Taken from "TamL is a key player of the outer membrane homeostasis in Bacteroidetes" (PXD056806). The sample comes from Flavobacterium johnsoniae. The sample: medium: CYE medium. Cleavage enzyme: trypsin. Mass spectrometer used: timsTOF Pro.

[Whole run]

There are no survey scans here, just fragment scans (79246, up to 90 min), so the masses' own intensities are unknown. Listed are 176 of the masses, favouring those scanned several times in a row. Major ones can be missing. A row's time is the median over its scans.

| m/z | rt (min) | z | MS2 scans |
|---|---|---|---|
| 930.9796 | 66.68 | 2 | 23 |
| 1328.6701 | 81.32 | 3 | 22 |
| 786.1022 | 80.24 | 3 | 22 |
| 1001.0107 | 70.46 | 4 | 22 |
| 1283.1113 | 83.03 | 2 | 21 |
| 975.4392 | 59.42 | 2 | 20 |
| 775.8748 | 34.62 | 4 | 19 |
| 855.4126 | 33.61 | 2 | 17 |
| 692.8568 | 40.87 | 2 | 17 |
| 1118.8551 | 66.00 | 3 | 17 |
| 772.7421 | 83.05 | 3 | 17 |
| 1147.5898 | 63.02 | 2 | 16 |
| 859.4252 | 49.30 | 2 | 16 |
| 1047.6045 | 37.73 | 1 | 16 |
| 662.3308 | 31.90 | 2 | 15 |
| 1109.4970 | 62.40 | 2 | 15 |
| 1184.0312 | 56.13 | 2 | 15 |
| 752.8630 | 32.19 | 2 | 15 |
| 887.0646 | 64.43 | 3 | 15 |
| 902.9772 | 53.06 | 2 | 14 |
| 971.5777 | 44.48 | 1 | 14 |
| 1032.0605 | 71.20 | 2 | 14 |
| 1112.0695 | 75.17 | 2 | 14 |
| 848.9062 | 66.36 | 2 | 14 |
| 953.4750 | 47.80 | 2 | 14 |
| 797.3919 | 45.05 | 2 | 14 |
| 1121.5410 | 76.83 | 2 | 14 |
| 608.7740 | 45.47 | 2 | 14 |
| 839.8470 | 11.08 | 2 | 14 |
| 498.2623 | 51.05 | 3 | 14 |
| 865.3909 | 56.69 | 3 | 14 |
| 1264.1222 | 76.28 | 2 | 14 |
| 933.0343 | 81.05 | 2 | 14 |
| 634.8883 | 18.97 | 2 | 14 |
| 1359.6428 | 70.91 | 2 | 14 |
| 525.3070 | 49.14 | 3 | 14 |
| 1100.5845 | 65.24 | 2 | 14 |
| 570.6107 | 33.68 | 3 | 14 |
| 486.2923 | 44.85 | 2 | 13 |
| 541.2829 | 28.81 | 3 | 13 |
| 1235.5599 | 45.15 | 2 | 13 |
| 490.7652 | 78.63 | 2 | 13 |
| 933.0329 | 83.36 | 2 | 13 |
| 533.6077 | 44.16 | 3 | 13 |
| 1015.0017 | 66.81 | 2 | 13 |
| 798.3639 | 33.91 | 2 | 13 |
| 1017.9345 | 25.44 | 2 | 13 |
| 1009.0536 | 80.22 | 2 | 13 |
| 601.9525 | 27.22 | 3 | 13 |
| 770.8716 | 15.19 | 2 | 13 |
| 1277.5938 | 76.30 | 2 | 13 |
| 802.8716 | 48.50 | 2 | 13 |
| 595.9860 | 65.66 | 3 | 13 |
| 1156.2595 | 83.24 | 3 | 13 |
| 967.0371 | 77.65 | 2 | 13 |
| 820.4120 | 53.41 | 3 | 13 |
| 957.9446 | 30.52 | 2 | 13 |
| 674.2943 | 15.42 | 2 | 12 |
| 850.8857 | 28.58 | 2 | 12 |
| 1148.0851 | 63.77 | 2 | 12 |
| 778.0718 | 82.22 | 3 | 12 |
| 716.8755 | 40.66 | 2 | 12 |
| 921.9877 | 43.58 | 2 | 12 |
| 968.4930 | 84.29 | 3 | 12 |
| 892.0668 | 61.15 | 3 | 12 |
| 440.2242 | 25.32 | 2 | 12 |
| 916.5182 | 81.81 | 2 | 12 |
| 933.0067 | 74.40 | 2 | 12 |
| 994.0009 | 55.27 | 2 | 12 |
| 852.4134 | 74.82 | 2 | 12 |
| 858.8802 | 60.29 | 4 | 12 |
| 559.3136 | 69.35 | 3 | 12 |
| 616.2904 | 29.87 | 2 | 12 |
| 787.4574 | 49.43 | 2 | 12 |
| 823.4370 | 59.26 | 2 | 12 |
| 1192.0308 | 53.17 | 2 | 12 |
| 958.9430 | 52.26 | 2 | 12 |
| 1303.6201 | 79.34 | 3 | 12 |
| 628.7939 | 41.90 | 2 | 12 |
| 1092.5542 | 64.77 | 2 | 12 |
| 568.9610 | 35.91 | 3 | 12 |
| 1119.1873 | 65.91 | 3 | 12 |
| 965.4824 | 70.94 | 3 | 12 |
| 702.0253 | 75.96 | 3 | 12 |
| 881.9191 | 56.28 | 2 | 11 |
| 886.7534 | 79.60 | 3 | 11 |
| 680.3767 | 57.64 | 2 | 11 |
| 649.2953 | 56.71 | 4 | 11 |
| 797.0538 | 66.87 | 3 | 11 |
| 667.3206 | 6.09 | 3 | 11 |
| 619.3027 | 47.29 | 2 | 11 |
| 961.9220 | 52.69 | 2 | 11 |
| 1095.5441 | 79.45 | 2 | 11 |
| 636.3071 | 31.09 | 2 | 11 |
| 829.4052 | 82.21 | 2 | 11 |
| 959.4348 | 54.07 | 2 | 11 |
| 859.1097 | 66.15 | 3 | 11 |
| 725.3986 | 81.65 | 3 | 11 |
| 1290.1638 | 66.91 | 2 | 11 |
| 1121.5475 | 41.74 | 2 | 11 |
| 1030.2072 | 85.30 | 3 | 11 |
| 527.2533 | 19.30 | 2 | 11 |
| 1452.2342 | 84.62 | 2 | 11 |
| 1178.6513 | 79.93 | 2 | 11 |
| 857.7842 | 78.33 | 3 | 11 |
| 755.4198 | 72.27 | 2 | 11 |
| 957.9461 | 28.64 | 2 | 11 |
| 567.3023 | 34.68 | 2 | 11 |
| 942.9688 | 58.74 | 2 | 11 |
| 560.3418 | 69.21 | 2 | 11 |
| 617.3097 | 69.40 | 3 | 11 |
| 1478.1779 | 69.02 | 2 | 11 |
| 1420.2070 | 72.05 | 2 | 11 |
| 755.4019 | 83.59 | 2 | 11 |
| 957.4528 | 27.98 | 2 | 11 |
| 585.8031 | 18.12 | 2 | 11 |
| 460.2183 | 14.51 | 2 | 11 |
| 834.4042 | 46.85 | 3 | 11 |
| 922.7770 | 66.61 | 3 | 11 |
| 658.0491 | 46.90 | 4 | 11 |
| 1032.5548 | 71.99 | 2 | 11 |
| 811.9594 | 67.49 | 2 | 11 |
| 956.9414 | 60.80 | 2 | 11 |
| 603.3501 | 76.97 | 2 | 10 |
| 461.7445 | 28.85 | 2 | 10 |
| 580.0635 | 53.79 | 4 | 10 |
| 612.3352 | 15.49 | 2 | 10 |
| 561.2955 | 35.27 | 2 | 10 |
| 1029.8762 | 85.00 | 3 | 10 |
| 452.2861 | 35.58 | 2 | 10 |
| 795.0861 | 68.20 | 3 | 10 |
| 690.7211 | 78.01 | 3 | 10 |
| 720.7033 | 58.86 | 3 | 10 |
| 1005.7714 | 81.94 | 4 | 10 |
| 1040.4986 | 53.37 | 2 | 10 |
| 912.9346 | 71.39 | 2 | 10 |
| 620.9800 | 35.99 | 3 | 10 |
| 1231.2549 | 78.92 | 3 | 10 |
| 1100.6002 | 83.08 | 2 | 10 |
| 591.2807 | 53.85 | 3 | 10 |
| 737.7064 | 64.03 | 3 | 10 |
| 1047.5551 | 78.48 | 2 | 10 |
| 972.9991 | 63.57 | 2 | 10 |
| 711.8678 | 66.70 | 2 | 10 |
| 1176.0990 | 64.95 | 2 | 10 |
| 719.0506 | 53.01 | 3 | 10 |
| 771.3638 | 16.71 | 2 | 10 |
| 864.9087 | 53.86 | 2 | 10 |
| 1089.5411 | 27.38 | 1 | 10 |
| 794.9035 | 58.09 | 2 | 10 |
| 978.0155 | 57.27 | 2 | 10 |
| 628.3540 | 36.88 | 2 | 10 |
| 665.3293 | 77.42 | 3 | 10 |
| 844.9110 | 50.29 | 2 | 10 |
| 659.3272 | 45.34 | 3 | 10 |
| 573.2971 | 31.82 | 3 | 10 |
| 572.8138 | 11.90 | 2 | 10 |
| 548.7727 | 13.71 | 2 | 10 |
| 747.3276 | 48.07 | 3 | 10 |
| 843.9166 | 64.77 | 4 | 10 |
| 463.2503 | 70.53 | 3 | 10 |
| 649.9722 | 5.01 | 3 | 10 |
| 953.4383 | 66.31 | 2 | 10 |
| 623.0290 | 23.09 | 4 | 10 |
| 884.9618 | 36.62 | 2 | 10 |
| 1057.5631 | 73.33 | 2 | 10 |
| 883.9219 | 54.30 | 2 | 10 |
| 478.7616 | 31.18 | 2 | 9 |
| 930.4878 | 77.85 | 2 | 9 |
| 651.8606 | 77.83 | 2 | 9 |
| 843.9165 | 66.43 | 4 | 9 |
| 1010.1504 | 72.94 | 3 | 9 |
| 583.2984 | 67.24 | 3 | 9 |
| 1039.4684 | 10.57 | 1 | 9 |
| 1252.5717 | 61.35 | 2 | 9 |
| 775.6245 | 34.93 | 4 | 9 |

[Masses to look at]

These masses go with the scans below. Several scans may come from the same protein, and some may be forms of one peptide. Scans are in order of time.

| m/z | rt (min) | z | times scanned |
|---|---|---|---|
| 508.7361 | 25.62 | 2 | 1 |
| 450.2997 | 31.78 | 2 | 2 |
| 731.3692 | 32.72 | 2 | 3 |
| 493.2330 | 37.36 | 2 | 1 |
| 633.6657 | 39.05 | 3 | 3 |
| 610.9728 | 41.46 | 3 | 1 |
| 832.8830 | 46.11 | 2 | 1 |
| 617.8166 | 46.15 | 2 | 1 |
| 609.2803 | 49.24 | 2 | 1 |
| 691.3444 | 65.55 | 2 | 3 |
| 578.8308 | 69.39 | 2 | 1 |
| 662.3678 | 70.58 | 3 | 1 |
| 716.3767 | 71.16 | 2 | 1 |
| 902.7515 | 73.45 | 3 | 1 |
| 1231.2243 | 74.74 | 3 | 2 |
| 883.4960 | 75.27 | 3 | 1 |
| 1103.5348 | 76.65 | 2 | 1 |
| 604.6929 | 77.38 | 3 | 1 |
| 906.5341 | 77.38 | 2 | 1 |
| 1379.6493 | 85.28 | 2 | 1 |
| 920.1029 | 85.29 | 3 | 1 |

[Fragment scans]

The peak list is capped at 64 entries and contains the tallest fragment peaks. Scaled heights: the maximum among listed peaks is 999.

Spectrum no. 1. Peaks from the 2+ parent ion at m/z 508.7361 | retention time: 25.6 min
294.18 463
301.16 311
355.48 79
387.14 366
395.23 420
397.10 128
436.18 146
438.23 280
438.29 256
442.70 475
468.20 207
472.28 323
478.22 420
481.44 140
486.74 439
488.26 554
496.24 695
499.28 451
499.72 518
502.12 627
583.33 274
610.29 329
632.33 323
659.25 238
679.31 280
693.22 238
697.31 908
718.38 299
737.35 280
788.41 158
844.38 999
Plausible peptides:
  TAFSNSDFK, 99%
Source protein: SnoaL-like domain-containing protein (Fjoh_2797, A5FG52)
Labelled peaks: y2 = 294.18 | internal-FSNS = 436.18 | y4 = 496.24 | y6-H2O = 679.31 | y6 = 697.31 | y7 = 844.38

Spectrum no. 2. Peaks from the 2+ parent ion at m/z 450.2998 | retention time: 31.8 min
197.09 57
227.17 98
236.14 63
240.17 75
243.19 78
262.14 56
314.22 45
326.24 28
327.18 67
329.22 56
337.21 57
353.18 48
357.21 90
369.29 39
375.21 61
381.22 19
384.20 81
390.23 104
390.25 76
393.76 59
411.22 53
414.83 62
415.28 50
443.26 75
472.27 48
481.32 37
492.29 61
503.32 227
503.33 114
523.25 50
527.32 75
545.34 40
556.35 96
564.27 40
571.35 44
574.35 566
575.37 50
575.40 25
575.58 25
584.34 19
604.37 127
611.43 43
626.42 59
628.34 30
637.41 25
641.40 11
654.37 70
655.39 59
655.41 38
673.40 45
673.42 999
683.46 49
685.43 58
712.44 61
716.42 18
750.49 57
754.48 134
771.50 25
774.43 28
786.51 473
Plausible peptides:
  LLVALKDK, 99%
Source protein: Hypothetical lipoprotein (Fjoh_0663, A5FM71)
Labelled peaks: b2 = 227.17 | y2 = 262.14 | b3 = 326.24 | y6++ = 337.21 | internal-LKD = 357.21 | y3 = 390.23 | y7++ = 393.76 | y4 = 503.32 | y5-H2O = 556.35 | y5 = 574.35 | y6-H2O = 655.41 | y6 = 673.42 | y7 = 786.51

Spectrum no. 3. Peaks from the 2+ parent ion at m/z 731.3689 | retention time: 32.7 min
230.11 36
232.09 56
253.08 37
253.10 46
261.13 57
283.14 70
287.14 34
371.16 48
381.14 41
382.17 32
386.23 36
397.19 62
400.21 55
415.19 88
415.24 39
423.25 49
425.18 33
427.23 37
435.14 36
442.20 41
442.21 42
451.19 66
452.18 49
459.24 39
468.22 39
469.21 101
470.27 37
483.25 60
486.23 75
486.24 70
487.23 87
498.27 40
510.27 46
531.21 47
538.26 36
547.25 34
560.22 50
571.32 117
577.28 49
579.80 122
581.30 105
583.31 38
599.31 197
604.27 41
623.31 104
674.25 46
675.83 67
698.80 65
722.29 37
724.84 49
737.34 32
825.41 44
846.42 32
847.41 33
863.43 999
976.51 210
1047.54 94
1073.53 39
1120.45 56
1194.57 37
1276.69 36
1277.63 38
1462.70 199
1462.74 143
Plausible peptides:
  NATQAIPESQFQK, 90%
Source protein: histidine kinase (SAMN05444388_108115, A0A1M5RET5)
Labelled peaks: internal-TQ = 230.11 | b3 = 287.14 | b4-H2O = 397.19 | b4 = 415.19 | internal-PESQ = 442.20 | b5-H2O = 468.22 | b5-NH3 = 469.21 | b5 = 486.23 | y10-NH3++ = 579.80 | b6-H2O = 581.30 | b6 = 599.31 | b8 = 825.41 | y7 = 863.43 | y8 = 976.51 | y9 = 1047.54

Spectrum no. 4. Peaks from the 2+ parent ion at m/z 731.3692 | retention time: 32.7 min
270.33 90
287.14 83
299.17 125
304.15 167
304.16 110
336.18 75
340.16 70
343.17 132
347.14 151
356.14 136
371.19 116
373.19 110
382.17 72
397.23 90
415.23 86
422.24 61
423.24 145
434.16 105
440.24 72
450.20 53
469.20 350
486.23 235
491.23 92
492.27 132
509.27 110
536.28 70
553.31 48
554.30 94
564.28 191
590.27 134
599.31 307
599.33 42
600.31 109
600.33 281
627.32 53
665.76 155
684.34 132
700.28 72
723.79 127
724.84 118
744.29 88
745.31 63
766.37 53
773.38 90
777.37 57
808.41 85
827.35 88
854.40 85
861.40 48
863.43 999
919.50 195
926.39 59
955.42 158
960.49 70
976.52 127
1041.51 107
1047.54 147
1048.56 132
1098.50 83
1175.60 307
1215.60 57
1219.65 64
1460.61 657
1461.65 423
The same precursor as scan 3 and at about the same time. The peaks in common include scan 3's b3, b5, b6, y7, y8 and y9.
Plausible peptides:
  NATQAIPESQFQK, 99%
Source protein: histidine kinase (SAMN05444388_108115, A0A1M5RET5)
Labelled peaks: b3 = 287.14 | y3 = 422.24 | b5-NH3 = 469.20 | b5 = 486.23 | b6 = 599.31 | y6 = 766.37 | y7 = 863.43 | y8 = 976.52 | y9 = 1047.54 | y10 = 1175.60

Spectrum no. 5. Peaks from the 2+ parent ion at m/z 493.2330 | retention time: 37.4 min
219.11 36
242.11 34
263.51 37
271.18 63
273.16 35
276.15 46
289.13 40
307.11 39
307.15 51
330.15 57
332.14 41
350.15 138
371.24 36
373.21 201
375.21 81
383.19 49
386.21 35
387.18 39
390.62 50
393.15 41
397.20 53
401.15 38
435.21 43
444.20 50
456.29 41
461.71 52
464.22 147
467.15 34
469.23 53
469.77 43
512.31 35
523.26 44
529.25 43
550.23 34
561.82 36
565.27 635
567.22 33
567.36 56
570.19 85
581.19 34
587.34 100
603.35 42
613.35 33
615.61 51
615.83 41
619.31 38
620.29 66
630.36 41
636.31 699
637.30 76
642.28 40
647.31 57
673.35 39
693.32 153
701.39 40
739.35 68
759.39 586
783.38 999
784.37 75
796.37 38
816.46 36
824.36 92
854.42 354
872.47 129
Plausible peptides:
  MAFATSAMR, 99%
Source protein: Ppx/GppA phosphatase (SAMN05444388_1023, A0A1M6XVZ3)
Labelled peaks: y2-NH3 = 289.13 | b3-H2O = 332.14 | b3 = 350.15 | y7-H2O++ = 383.19 | y4 = 464.22 | y5 = 565.27 | y6 = 636.31 | y7 = 783.38 | y8 = 854.42

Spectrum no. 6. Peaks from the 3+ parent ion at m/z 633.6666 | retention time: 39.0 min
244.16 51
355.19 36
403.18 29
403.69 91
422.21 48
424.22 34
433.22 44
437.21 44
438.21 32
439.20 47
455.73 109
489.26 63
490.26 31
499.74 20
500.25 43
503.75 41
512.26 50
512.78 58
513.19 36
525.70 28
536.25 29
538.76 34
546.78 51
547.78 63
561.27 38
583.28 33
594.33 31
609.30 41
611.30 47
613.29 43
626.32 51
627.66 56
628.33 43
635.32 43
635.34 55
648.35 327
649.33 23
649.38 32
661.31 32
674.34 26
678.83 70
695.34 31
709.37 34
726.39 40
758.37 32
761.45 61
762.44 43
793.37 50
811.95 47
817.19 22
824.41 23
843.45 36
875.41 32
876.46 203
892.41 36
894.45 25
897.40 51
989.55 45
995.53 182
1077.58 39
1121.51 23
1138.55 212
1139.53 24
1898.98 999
Plausible peptides:
  TNIKHDNSLDISVSEVK, 90%
Source protein: Adhesin domain-containing protein (Fjoh_2750, A5FGA4)
Labelled peaks: b6++ = 355.19 | internal-SVSE = 403.18 | b7-NH3++ = 403.69 | b8++ = 455.73 | b9-NH3++ = 503.75 | b9++ = 512.26 | b10-NH3++ = 561.27 | b5 = 594.33 | b11++ = 626.32 | p-H2O+++ = 627.66 | y6 = 648.35 | b6 = 709.37 | y7 = 761.45 | y8 = 876.46 | b8-H2O = 892.41 | y9 = 989.55 | b10-NH3 = 1121.51 | b10 = 1138.55 | p = 1898.98

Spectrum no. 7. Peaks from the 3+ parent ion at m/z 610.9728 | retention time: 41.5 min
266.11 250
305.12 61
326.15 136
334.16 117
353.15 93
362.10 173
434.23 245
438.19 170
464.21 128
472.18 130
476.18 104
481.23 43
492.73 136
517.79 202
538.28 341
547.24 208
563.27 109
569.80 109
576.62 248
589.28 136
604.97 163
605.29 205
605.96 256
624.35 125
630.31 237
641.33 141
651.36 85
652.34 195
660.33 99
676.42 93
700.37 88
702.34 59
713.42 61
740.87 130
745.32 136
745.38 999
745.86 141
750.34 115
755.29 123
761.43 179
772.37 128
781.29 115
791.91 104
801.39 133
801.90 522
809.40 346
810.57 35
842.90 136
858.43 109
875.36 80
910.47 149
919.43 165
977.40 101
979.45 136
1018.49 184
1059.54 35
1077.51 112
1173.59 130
Plausible peptides:
  NVQDAIDEGKVVEETGK, 99%
Source protein: Sulfate adenylyltransferase subunit 2 (SAMN05444388_101436, A0A1B2TXX3)
Labelled peaks: y4 = 434.23 | y10++ = 538.28 | y5 = 563.27 | p-H2O+++ = 604.97 | p-NH3+++ = 605.29 | b6 = 641.33 | y12++ = 652.34 | y14++ = 745.38 | y15++ = 809.40 | b16++ = 842.90 | y11-NH3 = 1173.59

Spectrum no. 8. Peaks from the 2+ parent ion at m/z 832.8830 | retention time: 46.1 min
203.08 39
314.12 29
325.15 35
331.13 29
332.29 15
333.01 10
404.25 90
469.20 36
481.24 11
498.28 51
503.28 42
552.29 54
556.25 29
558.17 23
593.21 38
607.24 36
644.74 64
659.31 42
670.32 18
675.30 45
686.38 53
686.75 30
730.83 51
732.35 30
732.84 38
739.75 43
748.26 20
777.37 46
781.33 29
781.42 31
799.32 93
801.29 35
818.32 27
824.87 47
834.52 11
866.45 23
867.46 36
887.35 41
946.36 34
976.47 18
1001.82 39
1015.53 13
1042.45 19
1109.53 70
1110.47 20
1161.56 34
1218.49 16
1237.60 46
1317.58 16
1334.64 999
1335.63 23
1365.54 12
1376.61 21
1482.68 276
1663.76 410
Plausible peptides:
  SNEPQNESMMISAVK, 90%
Source protein: Hypothetical lipoprotein (Fjoh_0971, A5FLB3)
Labelled peaks: b3 = 331.13 | y4 = 404.25 | y12-NH3++ = 659.31 | y13++ = 732.35 | b7 = 799.32 | y8 = 866.45 | y10 = 1109.53 | y11 = 1237.60 | y12 = 1334.64

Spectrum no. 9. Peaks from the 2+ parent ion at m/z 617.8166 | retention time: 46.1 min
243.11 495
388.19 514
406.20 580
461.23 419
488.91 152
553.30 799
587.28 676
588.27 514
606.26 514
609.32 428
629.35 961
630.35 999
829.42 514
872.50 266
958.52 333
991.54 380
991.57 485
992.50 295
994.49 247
Plausible peptides:
  EIYAEAFVHR, 90%
Source protein: RagB/SusD domain protein (Fjoh_3944, A5FCW3)
Labelled peaks: b3-H2O = 388.19 | b3 = 406.20 | y9++ = 553.30 | b5-H2O = 588.27 | y5 = 629.35 | y7 = 829.42 | y8 = 992.50

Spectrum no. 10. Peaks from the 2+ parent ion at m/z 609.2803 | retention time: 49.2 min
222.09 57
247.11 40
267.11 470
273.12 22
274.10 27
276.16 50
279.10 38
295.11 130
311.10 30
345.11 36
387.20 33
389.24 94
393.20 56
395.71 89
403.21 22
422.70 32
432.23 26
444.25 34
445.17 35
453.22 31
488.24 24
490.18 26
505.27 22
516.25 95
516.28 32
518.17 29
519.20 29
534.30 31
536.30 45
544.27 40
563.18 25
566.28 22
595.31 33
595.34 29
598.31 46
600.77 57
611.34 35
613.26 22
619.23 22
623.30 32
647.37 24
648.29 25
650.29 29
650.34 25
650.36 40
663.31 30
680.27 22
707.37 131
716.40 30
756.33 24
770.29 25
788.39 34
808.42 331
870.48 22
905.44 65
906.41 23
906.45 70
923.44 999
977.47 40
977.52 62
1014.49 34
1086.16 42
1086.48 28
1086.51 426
Plausible peptides:
  MYDTGNFLEK, 99%
Source protein: Hypothetical lipoprotein (Fjoh_0663, A5FM71)
Labelled peaks: a2 = 267.11 | internal-TGN = 273.12 | internal-DTG = 274.10 | y2 = 276.16 | b2 = 295.11 | y3 = 389.24 | y7-H2O++ = 395.71 | internal-GNFL = 432.23 | y8-H2O++ = 453.22 | y4 = 536.30 | p-NH3++ = 600.77 | y5 = 650.34 | y6 = 707.37 | y7 = 808.42 | y8-H2O = 905.44 | y8-NH3 = 906.41 | y8 = 923.44 | y9 = 1086.51

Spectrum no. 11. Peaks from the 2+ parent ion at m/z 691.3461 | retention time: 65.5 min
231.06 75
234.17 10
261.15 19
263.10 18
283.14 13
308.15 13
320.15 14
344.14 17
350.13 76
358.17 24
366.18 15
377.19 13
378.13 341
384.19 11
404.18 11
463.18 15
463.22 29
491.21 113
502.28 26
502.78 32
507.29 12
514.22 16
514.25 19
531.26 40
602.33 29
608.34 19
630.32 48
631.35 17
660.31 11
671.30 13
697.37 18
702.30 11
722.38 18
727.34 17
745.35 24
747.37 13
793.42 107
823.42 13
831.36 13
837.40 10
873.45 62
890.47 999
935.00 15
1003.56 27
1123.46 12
Plausible peptides:
  DDFLPANTFVNK at M+1, 90%
Source protein: RagB/SusD domain protein (Fjoh_0404, A5FMX2)
Labelled peaks: b2 = 231.06 | y2 = 261.15 | internal-DF = 263.10 | internal-PAN = 283.14 | a3 = 350.13 | b3 = 378.13 | internal-PANT = 384.19 | a4 = 463.22 | b4 = 491.21 | y9++ = 502.28 | y9++ isotope = 502.78 | y4 = 507.29 | internal-PANTF = 531.26 | y5 = 608.34 | internal-PANTFV = 630.32 | y6 = 722.38 | y7 = 793.42 | y8-NH3 = 873.45 | y8 = 890.47 | y9 = 1003.56

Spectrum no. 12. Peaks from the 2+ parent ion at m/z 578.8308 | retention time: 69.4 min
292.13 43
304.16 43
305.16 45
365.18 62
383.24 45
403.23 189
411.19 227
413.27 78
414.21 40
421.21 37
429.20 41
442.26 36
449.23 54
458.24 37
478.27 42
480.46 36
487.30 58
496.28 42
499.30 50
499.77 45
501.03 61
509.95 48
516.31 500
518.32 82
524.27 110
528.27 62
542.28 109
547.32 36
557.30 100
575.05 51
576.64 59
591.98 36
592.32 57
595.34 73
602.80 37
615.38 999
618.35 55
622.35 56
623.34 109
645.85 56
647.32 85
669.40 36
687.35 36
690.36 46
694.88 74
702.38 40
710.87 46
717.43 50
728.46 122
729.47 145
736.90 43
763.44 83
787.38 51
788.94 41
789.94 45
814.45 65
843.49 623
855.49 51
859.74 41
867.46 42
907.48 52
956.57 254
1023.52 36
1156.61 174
Plausible peptides:
  EALDLVLVER, 99%
Source protein: RagB/SusD domain protein (Fjoh_3944, A5FCW3)
Labelled peaks: y2 = 304.16 | y3 = 403.23 | b4-H2O = 411.19 | b4 = 429.20 | y4 = 516.31 | b5-H2O = 524.27 | b5 = 542.28 | y5 = 615.38 | b6-H2O = 623.34 | y6 = 728.46 | y7 = 843.49 | y8 = 956.57

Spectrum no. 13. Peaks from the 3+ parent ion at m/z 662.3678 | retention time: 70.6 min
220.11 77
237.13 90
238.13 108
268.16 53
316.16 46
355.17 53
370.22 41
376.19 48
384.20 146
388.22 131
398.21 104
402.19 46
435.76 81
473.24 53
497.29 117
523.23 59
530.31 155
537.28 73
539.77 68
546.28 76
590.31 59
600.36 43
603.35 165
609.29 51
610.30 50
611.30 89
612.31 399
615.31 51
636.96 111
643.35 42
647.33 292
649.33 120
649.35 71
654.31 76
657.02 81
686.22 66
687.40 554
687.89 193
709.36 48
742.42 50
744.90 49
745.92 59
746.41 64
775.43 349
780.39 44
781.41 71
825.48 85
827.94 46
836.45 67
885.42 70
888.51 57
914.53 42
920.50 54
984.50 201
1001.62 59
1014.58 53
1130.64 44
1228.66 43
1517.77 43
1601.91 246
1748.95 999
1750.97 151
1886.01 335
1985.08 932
Plausible peptides:
  VHFIDPAFGLLKGEQVSK, 99%
Source protein: SnoaL-like domain-containing protein (Fjoh_2797, A5FG52)
Labelled peaks: b2 = 237.13 | internal-FID = 376.19 | b3 = 384.20 | y7++ = 388.22 | y8-H2O++ = 435.76 | b4 = 497.29 | y5 = 590.31 | y11++ = 603.35 | b5 = 612.31 | y6 = 647.33 | y13++ = 687.40 | b6 = 709.36 | y14++ = 744.90 | y7 = 775.43 | b7 = 780.39 | y8 = 888.51 | b9 = 984.50 | y15 = 1601.91 | y16 = 1748.95 | y17 = 1886.01 | p = 1985.08

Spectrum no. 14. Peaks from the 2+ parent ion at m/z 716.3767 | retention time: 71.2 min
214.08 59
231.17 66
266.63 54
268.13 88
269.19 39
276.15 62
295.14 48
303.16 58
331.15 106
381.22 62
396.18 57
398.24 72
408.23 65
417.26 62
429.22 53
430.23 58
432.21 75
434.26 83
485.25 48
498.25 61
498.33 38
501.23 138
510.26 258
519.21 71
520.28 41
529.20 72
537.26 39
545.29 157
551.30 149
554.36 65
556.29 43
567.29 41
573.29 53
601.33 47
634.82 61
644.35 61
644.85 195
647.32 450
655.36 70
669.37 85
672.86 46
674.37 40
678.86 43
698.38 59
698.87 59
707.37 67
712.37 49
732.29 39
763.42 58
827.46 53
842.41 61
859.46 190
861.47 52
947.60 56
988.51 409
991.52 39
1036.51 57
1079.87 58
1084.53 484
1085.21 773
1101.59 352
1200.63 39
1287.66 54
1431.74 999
Plausible peptides:
  GSSVLEVIHSFEK, 99%
Source protein: UDP-glucose 4-epimerase (Fjoh_1728, A5FJ52)
Labelled peaks: b3-H2O = 214.08 | y2 = 276.15 | y7++ = 430.23 | internal-IHSF = 485.25 | y4 = 510.26 | a6 = 545.29 | y9++ = 551.30 | b6 = 573.29 | y11++ = 644.35 | y5 = 647.32 | y12-H2O++ = 678.86 | p-H2O++ = 707.37 | y7 = 859.46 | y8 = 988.51 | b10-H2O = 991.52 | y9 = 1101.59 | p = 1431.74

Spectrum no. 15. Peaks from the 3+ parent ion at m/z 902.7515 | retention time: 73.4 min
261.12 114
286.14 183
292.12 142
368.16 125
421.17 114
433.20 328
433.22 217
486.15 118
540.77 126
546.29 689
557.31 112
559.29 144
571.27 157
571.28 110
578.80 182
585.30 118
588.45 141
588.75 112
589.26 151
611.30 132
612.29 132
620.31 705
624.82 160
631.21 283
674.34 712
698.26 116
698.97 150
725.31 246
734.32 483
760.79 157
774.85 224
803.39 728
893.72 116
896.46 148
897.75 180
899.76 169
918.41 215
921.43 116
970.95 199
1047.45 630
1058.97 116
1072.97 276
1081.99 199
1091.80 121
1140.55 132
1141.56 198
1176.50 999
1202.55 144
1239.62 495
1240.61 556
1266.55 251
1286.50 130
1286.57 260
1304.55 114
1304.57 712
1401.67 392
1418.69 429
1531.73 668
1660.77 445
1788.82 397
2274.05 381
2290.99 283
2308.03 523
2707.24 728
Plausible peptides:
  DGLIWSHSPFVYQEEDEQIEER, 99%
Source protein: Sulfate adenylyltransferase subunit 2 (SAMN05444388_101436, A0A1B2TXX3)
Labelled peaks: b3 = 286.14 | internal-YQE = 421.17 | y3 = 433.20 | y4 = 546.29 | a5 = 557.31 | b5 = 585.30 | y9++ = 588.75 | b11-H2O++ = 611.30 | b11++ = 620.31 | y5 = 674.34 | y11-H2O++ = 725.31 | y11++ = 734.32 | y12-H2O++ = 774.85 | y6 = 803.39 | y7 = 918.41 | y8 = 1047.45 | b10 = 1140.55 | y9 = 1176.50 | y19-NH3++ = 1202.55 | b11 = 1239.62 | b11 isotope = 1240.61 | b21++ = 1266.55 | y10-H2O = 1286.57 | y10 = 1304.57 | b15 = 1788.82 | b19 = 2274.05 | y18-NH3 = 2290.99 | y18 = 2308.03

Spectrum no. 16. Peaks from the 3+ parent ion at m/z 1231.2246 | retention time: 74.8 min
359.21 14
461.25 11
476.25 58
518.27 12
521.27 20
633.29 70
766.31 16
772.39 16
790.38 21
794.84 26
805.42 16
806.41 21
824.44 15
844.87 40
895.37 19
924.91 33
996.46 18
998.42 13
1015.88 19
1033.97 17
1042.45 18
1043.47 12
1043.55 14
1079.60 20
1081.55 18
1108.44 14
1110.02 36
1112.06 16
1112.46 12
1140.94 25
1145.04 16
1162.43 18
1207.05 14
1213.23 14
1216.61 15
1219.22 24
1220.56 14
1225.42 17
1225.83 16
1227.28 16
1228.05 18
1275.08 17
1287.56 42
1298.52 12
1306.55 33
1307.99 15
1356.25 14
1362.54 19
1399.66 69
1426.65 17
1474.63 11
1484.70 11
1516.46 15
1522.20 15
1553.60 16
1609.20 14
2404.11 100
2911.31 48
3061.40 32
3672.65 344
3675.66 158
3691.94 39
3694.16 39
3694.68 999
Plausible peptides: unidentified
Several fragments fit a peptide of similar m/z: LNFTFTVQKPEYDNFTGTNADGSTFDFNGNTAR, charge 3, m/z 1230.56; its peaks: y4 = 461.25 | b4 = 476.25 | y5 = 518.27 | b21 = 2404.11 | b26 = 2911.31

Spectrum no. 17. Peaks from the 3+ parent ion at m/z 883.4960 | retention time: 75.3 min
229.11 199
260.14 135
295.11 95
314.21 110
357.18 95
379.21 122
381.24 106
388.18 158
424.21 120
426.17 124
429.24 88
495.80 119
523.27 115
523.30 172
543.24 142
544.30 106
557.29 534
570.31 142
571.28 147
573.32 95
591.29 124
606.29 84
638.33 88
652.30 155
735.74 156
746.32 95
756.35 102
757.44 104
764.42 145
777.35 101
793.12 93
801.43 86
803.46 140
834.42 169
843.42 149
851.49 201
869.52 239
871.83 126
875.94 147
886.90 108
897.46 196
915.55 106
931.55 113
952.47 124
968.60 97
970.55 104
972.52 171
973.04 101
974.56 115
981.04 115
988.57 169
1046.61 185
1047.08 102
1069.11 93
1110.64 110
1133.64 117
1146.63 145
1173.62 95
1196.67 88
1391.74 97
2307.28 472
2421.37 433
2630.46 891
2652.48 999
Plausible peptides:
  EVISQFDKPVLLFSGGKDSITLVR, 99%
Source protein: Sulfate adenylyltransferase subunit 2 (SAMN05444388_101436, A0A1B2TXX3)
Labelled peaks: b2 = 229.11 | a3 = 314.21 | b4 = 429.24 | y10++ = 523.30 | b5 = 557.29 | y7 = 803.46 | y16++ = 851.49 | y17++ = 915.55 | y8 = 931.55 | y9-H2O = 970.55 | b18-NH3++ = 972.52 | y18++ = 973.04 | b18++ = 981.04 | y9 = 988.57 | y19++ = 1046.61 | y20++ = 1110.64 | y21 = 2307.28

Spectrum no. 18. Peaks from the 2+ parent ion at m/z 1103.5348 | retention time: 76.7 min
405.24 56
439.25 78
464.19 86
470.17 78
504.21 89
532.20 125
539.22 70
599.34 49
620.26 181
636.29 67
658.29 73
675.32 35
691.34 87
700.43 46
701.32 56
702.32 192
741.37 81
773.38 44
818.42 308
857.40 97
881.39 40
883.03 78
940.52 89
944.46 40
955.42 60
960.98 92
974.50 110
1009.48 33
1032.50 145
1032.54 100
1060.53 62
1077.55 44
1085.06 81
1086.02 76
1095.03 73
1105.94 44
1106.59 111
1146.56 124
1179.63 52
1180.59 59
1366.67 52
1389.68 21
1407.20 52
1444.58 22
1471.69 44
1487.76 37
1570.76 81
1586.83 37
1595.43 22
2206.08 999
Plausible peptides:
  TADNFAVVLENPVAESAAEMK, 90%
Source protein: Phosphatidylglycerol lysyltransferase (SAMN05444388_104400, A0A1M5N2N8)
Labelled peaks: b5-NH3 = 532.20 | b6 = 620.26 | y6 = 636.29 | b7-H2O = 701.32 | b7-NH3 = 702.32 | b8 = 818.42 | y10 = 1032.50 | a10 = 1032.54 | b10 = 1060.53 | p-NH3++ = 1095.03 | y11 = 1146.56 | y14 = 1487.76 | b15 = 1570.76 | y15 = 1586.83

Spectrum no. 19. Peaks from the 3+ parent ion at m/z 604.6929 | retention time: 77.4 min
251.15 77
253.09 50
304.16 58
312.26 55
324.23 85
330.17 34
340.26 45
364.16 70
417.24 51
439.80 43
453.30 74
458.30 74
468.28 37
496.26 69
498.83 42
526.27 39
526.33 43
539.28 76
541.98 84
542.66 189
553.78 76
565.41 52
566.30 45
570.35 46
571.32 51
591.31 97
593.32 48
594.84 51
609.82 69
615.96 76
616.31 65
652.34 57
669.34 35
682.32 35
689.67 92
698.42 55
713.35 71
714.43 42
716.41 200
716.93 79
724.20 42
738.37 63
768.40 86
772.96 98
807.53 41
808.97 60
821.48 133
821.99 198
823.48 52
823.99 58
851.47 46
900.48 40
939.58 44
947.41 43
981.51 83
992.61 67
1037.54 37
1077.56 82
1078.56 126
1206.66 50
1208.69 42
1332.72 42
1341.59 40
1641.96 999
Plausible peptides:
  AVPLLLKPELFSSLER, 99%
Source protein: RagB/SusD domain protein (Fjoh_3944, A5FCW3)
Labelled peaks: y2 = 304.16 | internal-PLL = 324.23 | internal-SLE = 330.17 | internal-LLL = 340.26 | y3 = 417.24 | internal-LKPE = 468.28 | y9++ = 539.28 | y5 = 591.31 | b13++ = 698.42 | y12++ = 716.41 | y6 = 738.37 | y13++ = 772.96 | y14++ = 821.48 | y14++ isotope = 821.99 | y7 = 851.47 | y9 = 1077.56 | y14 = 1641.96

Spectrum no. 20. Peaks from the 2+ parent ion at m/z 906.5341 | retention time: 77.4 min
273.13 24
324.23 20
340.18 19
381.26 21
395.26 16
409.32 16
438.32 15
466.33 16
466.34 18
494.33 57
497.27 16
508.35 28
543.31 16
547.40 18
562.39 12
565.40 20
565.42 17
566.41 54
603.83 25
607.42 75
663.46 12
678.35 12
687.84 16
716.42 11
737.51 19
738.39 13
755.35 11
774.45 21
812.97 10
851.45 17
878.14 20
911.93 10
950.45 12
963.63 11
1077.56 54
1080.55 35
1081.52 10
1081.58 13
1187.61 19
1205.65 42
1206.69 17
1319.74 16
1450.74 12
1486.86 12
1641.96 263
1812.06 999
The same neutral mass as scan 19, in a different charge state and at about the same time. Recurring here: that scan's y6, y7, y9, y12++ and y14.
Plausible peptides:
  AVPLLLKPELFSSLER, 90%
Source protein: RagB/SusD domain protein (Fjoh_3944, A5FCW3)
Labelled peaks: internal-PLL = 324.23 | internal-PEL = 340.18 | b4 = 381.26 | b5 = 494.33 | b6 = 607.42 | y12++ = 716.42 | y6 = 738.39 | y14-NH3++ = 812.97 | y7 = 851.45 | y9 = 1077.56 | y10 = 1205.65 | y14 = 1641.96 | p = 1812.06

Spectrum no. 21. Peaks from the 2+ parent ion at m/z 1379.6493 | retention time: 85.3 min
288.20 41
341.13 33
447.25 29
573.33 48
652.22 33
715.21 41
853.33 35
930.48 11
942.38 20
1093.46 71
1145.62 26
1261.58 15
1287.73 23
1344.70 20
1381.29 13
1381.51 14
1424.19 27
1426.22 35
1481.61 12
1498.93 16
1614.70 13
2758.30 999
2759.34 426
Plausible peptides:
  TVGDMSC(+57.02)TAAVESYAATIEEVVGEIR, 60%
  anything else, 40%
Source protein: Sulfate adenylyltransferase subunit 2 (SAMN05444388_101436, A0A1B2TXX3), if the peptide is right
Labelled peaks: y2 = 288.20 | y5 = 573.33 | y8 = 930.48 | b11 = 1093.46 | b16 = 1614.70 | p = 2758.30

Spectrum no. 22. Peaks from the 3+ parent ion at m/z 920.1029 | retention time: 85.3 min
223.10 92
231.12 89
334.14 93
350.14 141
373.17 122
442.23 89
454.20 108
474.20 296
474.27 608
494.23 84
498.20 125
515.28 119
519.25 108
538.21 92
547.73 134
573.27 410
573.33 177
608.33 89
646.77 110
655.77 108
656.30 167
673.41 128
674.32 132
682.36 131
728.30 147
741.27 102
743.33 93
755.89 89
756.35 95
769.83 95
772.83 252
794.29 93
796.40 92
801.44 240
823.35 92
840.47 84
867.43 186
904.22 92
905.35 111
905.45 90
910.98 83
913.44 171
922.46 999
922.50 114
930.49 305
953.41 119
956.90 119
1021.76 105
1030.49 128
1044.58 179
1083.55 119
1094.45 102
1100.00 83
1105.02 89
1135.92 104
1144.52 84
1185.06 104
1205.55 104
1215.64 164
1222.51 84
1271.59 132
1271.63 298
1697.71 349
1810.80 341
Plausible peptides:
  TVGDMSC(+57.02)TAAVESYAATIEEVVGEIR, 90%
Source protein: Sulfate adenylyltransferase subunit 2 (SAMN05444388_101436, A0A1B2TXX3)
Labelled peaks: b4 = 373.17 | y4 = 474.27 | y5 = 573.33 | y11++ = 608.33 | y7 = 801.44 | b9-H2O = 905.35 | y8-NH3 = 913.44 | y8 = 930.49 | y22-NH3++ = 1185.06 | y11 = 1215.64 | b12 = 1222.51 | b17-H2O = 1697.71 | b18-H2O = 1810.80

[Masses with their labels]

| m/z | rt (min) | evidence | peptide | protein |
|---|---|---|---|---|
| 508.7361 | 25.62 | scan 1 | TAFSNSDFK | SnoaL-like domain-containing protein (A5FG52) |
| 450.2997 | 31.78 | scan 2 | LLVALKDK | Hypothetical lipoprotein (A5FM71) |
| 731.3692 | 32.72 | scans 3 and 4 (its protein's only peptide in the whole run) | NATQAIPESQFQK | histidine kinase (A0A1M5RET5) (rests on one peptide) |
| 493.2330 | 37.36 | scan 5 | MAFATSAMR | Ppx/GppA phosphatase (A0A1M6XVZ3) |
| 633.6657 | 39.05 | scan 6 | TNIKHDNSLDISVSEVK | Adhesin domain-containing protein (A5FGA4) |
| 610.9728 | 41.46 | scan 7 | NVQDAIDEGKVVEETGK | Sulfate adenylyltransferase subunit 2 (A0A1B2TXX3) |
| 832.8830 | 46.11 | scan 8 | SNEPQNESMMISAVK | Hypothetical lipoprotein (A5FLB3) |
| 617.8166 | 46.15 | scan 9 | EIYAEAFVHR | RagB/SusD domain protein (A5FCW3) |
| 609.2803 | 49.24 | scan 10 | MYDTGNFLEK | Hypothetical lipoprotein (A5FM71) |
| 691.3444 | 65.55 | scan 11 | DDFLPANTFVNK at M+1 | RagB/SusD domain protein (A5FMX2) |
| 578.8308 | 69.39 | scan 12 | EALDLVLVER | RagB/SusD domain protein (A5FCW3) |
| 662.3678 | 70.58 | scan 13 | VHFIDPAFGLLKGEQVSK | SnoaL-like domain-containing protein (A5FG52) |
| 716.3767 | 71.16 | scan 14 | GSSVLEVIHSFEK | UDP-glucose 4-epimerase (A5FJ52) |
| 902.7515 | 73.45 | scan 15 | DGLIWSHSPFVYQEEDEQIEER | Sulfate adenylyltransferase subunit 2 (A0A1B2TXX3) |
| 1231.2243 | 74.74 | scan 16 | not assigned | - |
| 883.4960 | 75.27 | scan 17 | EVISQFDKPVLLFSGGKDSITLVR | Sulfate adenylyltransferase subunit 2 (A0A1B2TXX3) |
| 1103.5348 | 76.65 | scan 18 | TADNFAVVLENPVAESAAEMK | Phosphatidylglycerol lysyltransferase (A0A1M5N2N8) |
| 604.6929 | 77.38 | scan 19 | AVPLLLKPELFSSLER | RagB/SusD domain protein (A5FCW3) |
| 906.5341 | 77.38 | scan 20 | AVPLLLKPELFSSLER | RagB/SusD domain protein (A5FCW3) |
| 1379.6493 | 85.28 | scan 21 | TVGDMSC(+57.02)TAAVESYAATIEEVVGEIR (uncertain) | Sulfate adenylyltransferase subunit 2 (A0A1B2TXX3), if the peptide is right |
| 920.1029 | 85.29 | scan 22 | TVGDMSC(+57.02)TAAVESYAATIEEVVGEIR | Sulfate adenylyltransferase subunit 2 (A0A1B2TXX3) |

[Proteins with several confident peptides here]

- Scans 1 and 13: 2 peptides of SnoaL-like domain-containing protein (Fjoh_2797, A5FG52). These scans cover residues 13-21 and 31-48 of its 156 residues.
- Scans 2 and 10: 2 peptides of Hypothetical lipoprotein (Fjoh_0663, A5FM71). These scans cover residues 203-210 and 499-508 of its 562 residues.
- Scans 7, 15, 17 and 22: 4 peptides of Sulfate adenylyltransferase subunit 2 (SAMN05444388_101436, A0A1B2TXX3). These scans cover residues 20-43, 89-105, 218-239 and 245-270 of its 299 residues. Scan 21 may belong here too.
- Scans 9, 12, 19 and 20: 3 peptides of RagB/SusD domain protein (Fjoh_3944, A5FCW3). These scans cover residues 129-138, 163-178 and 380-389 of its 451 residues.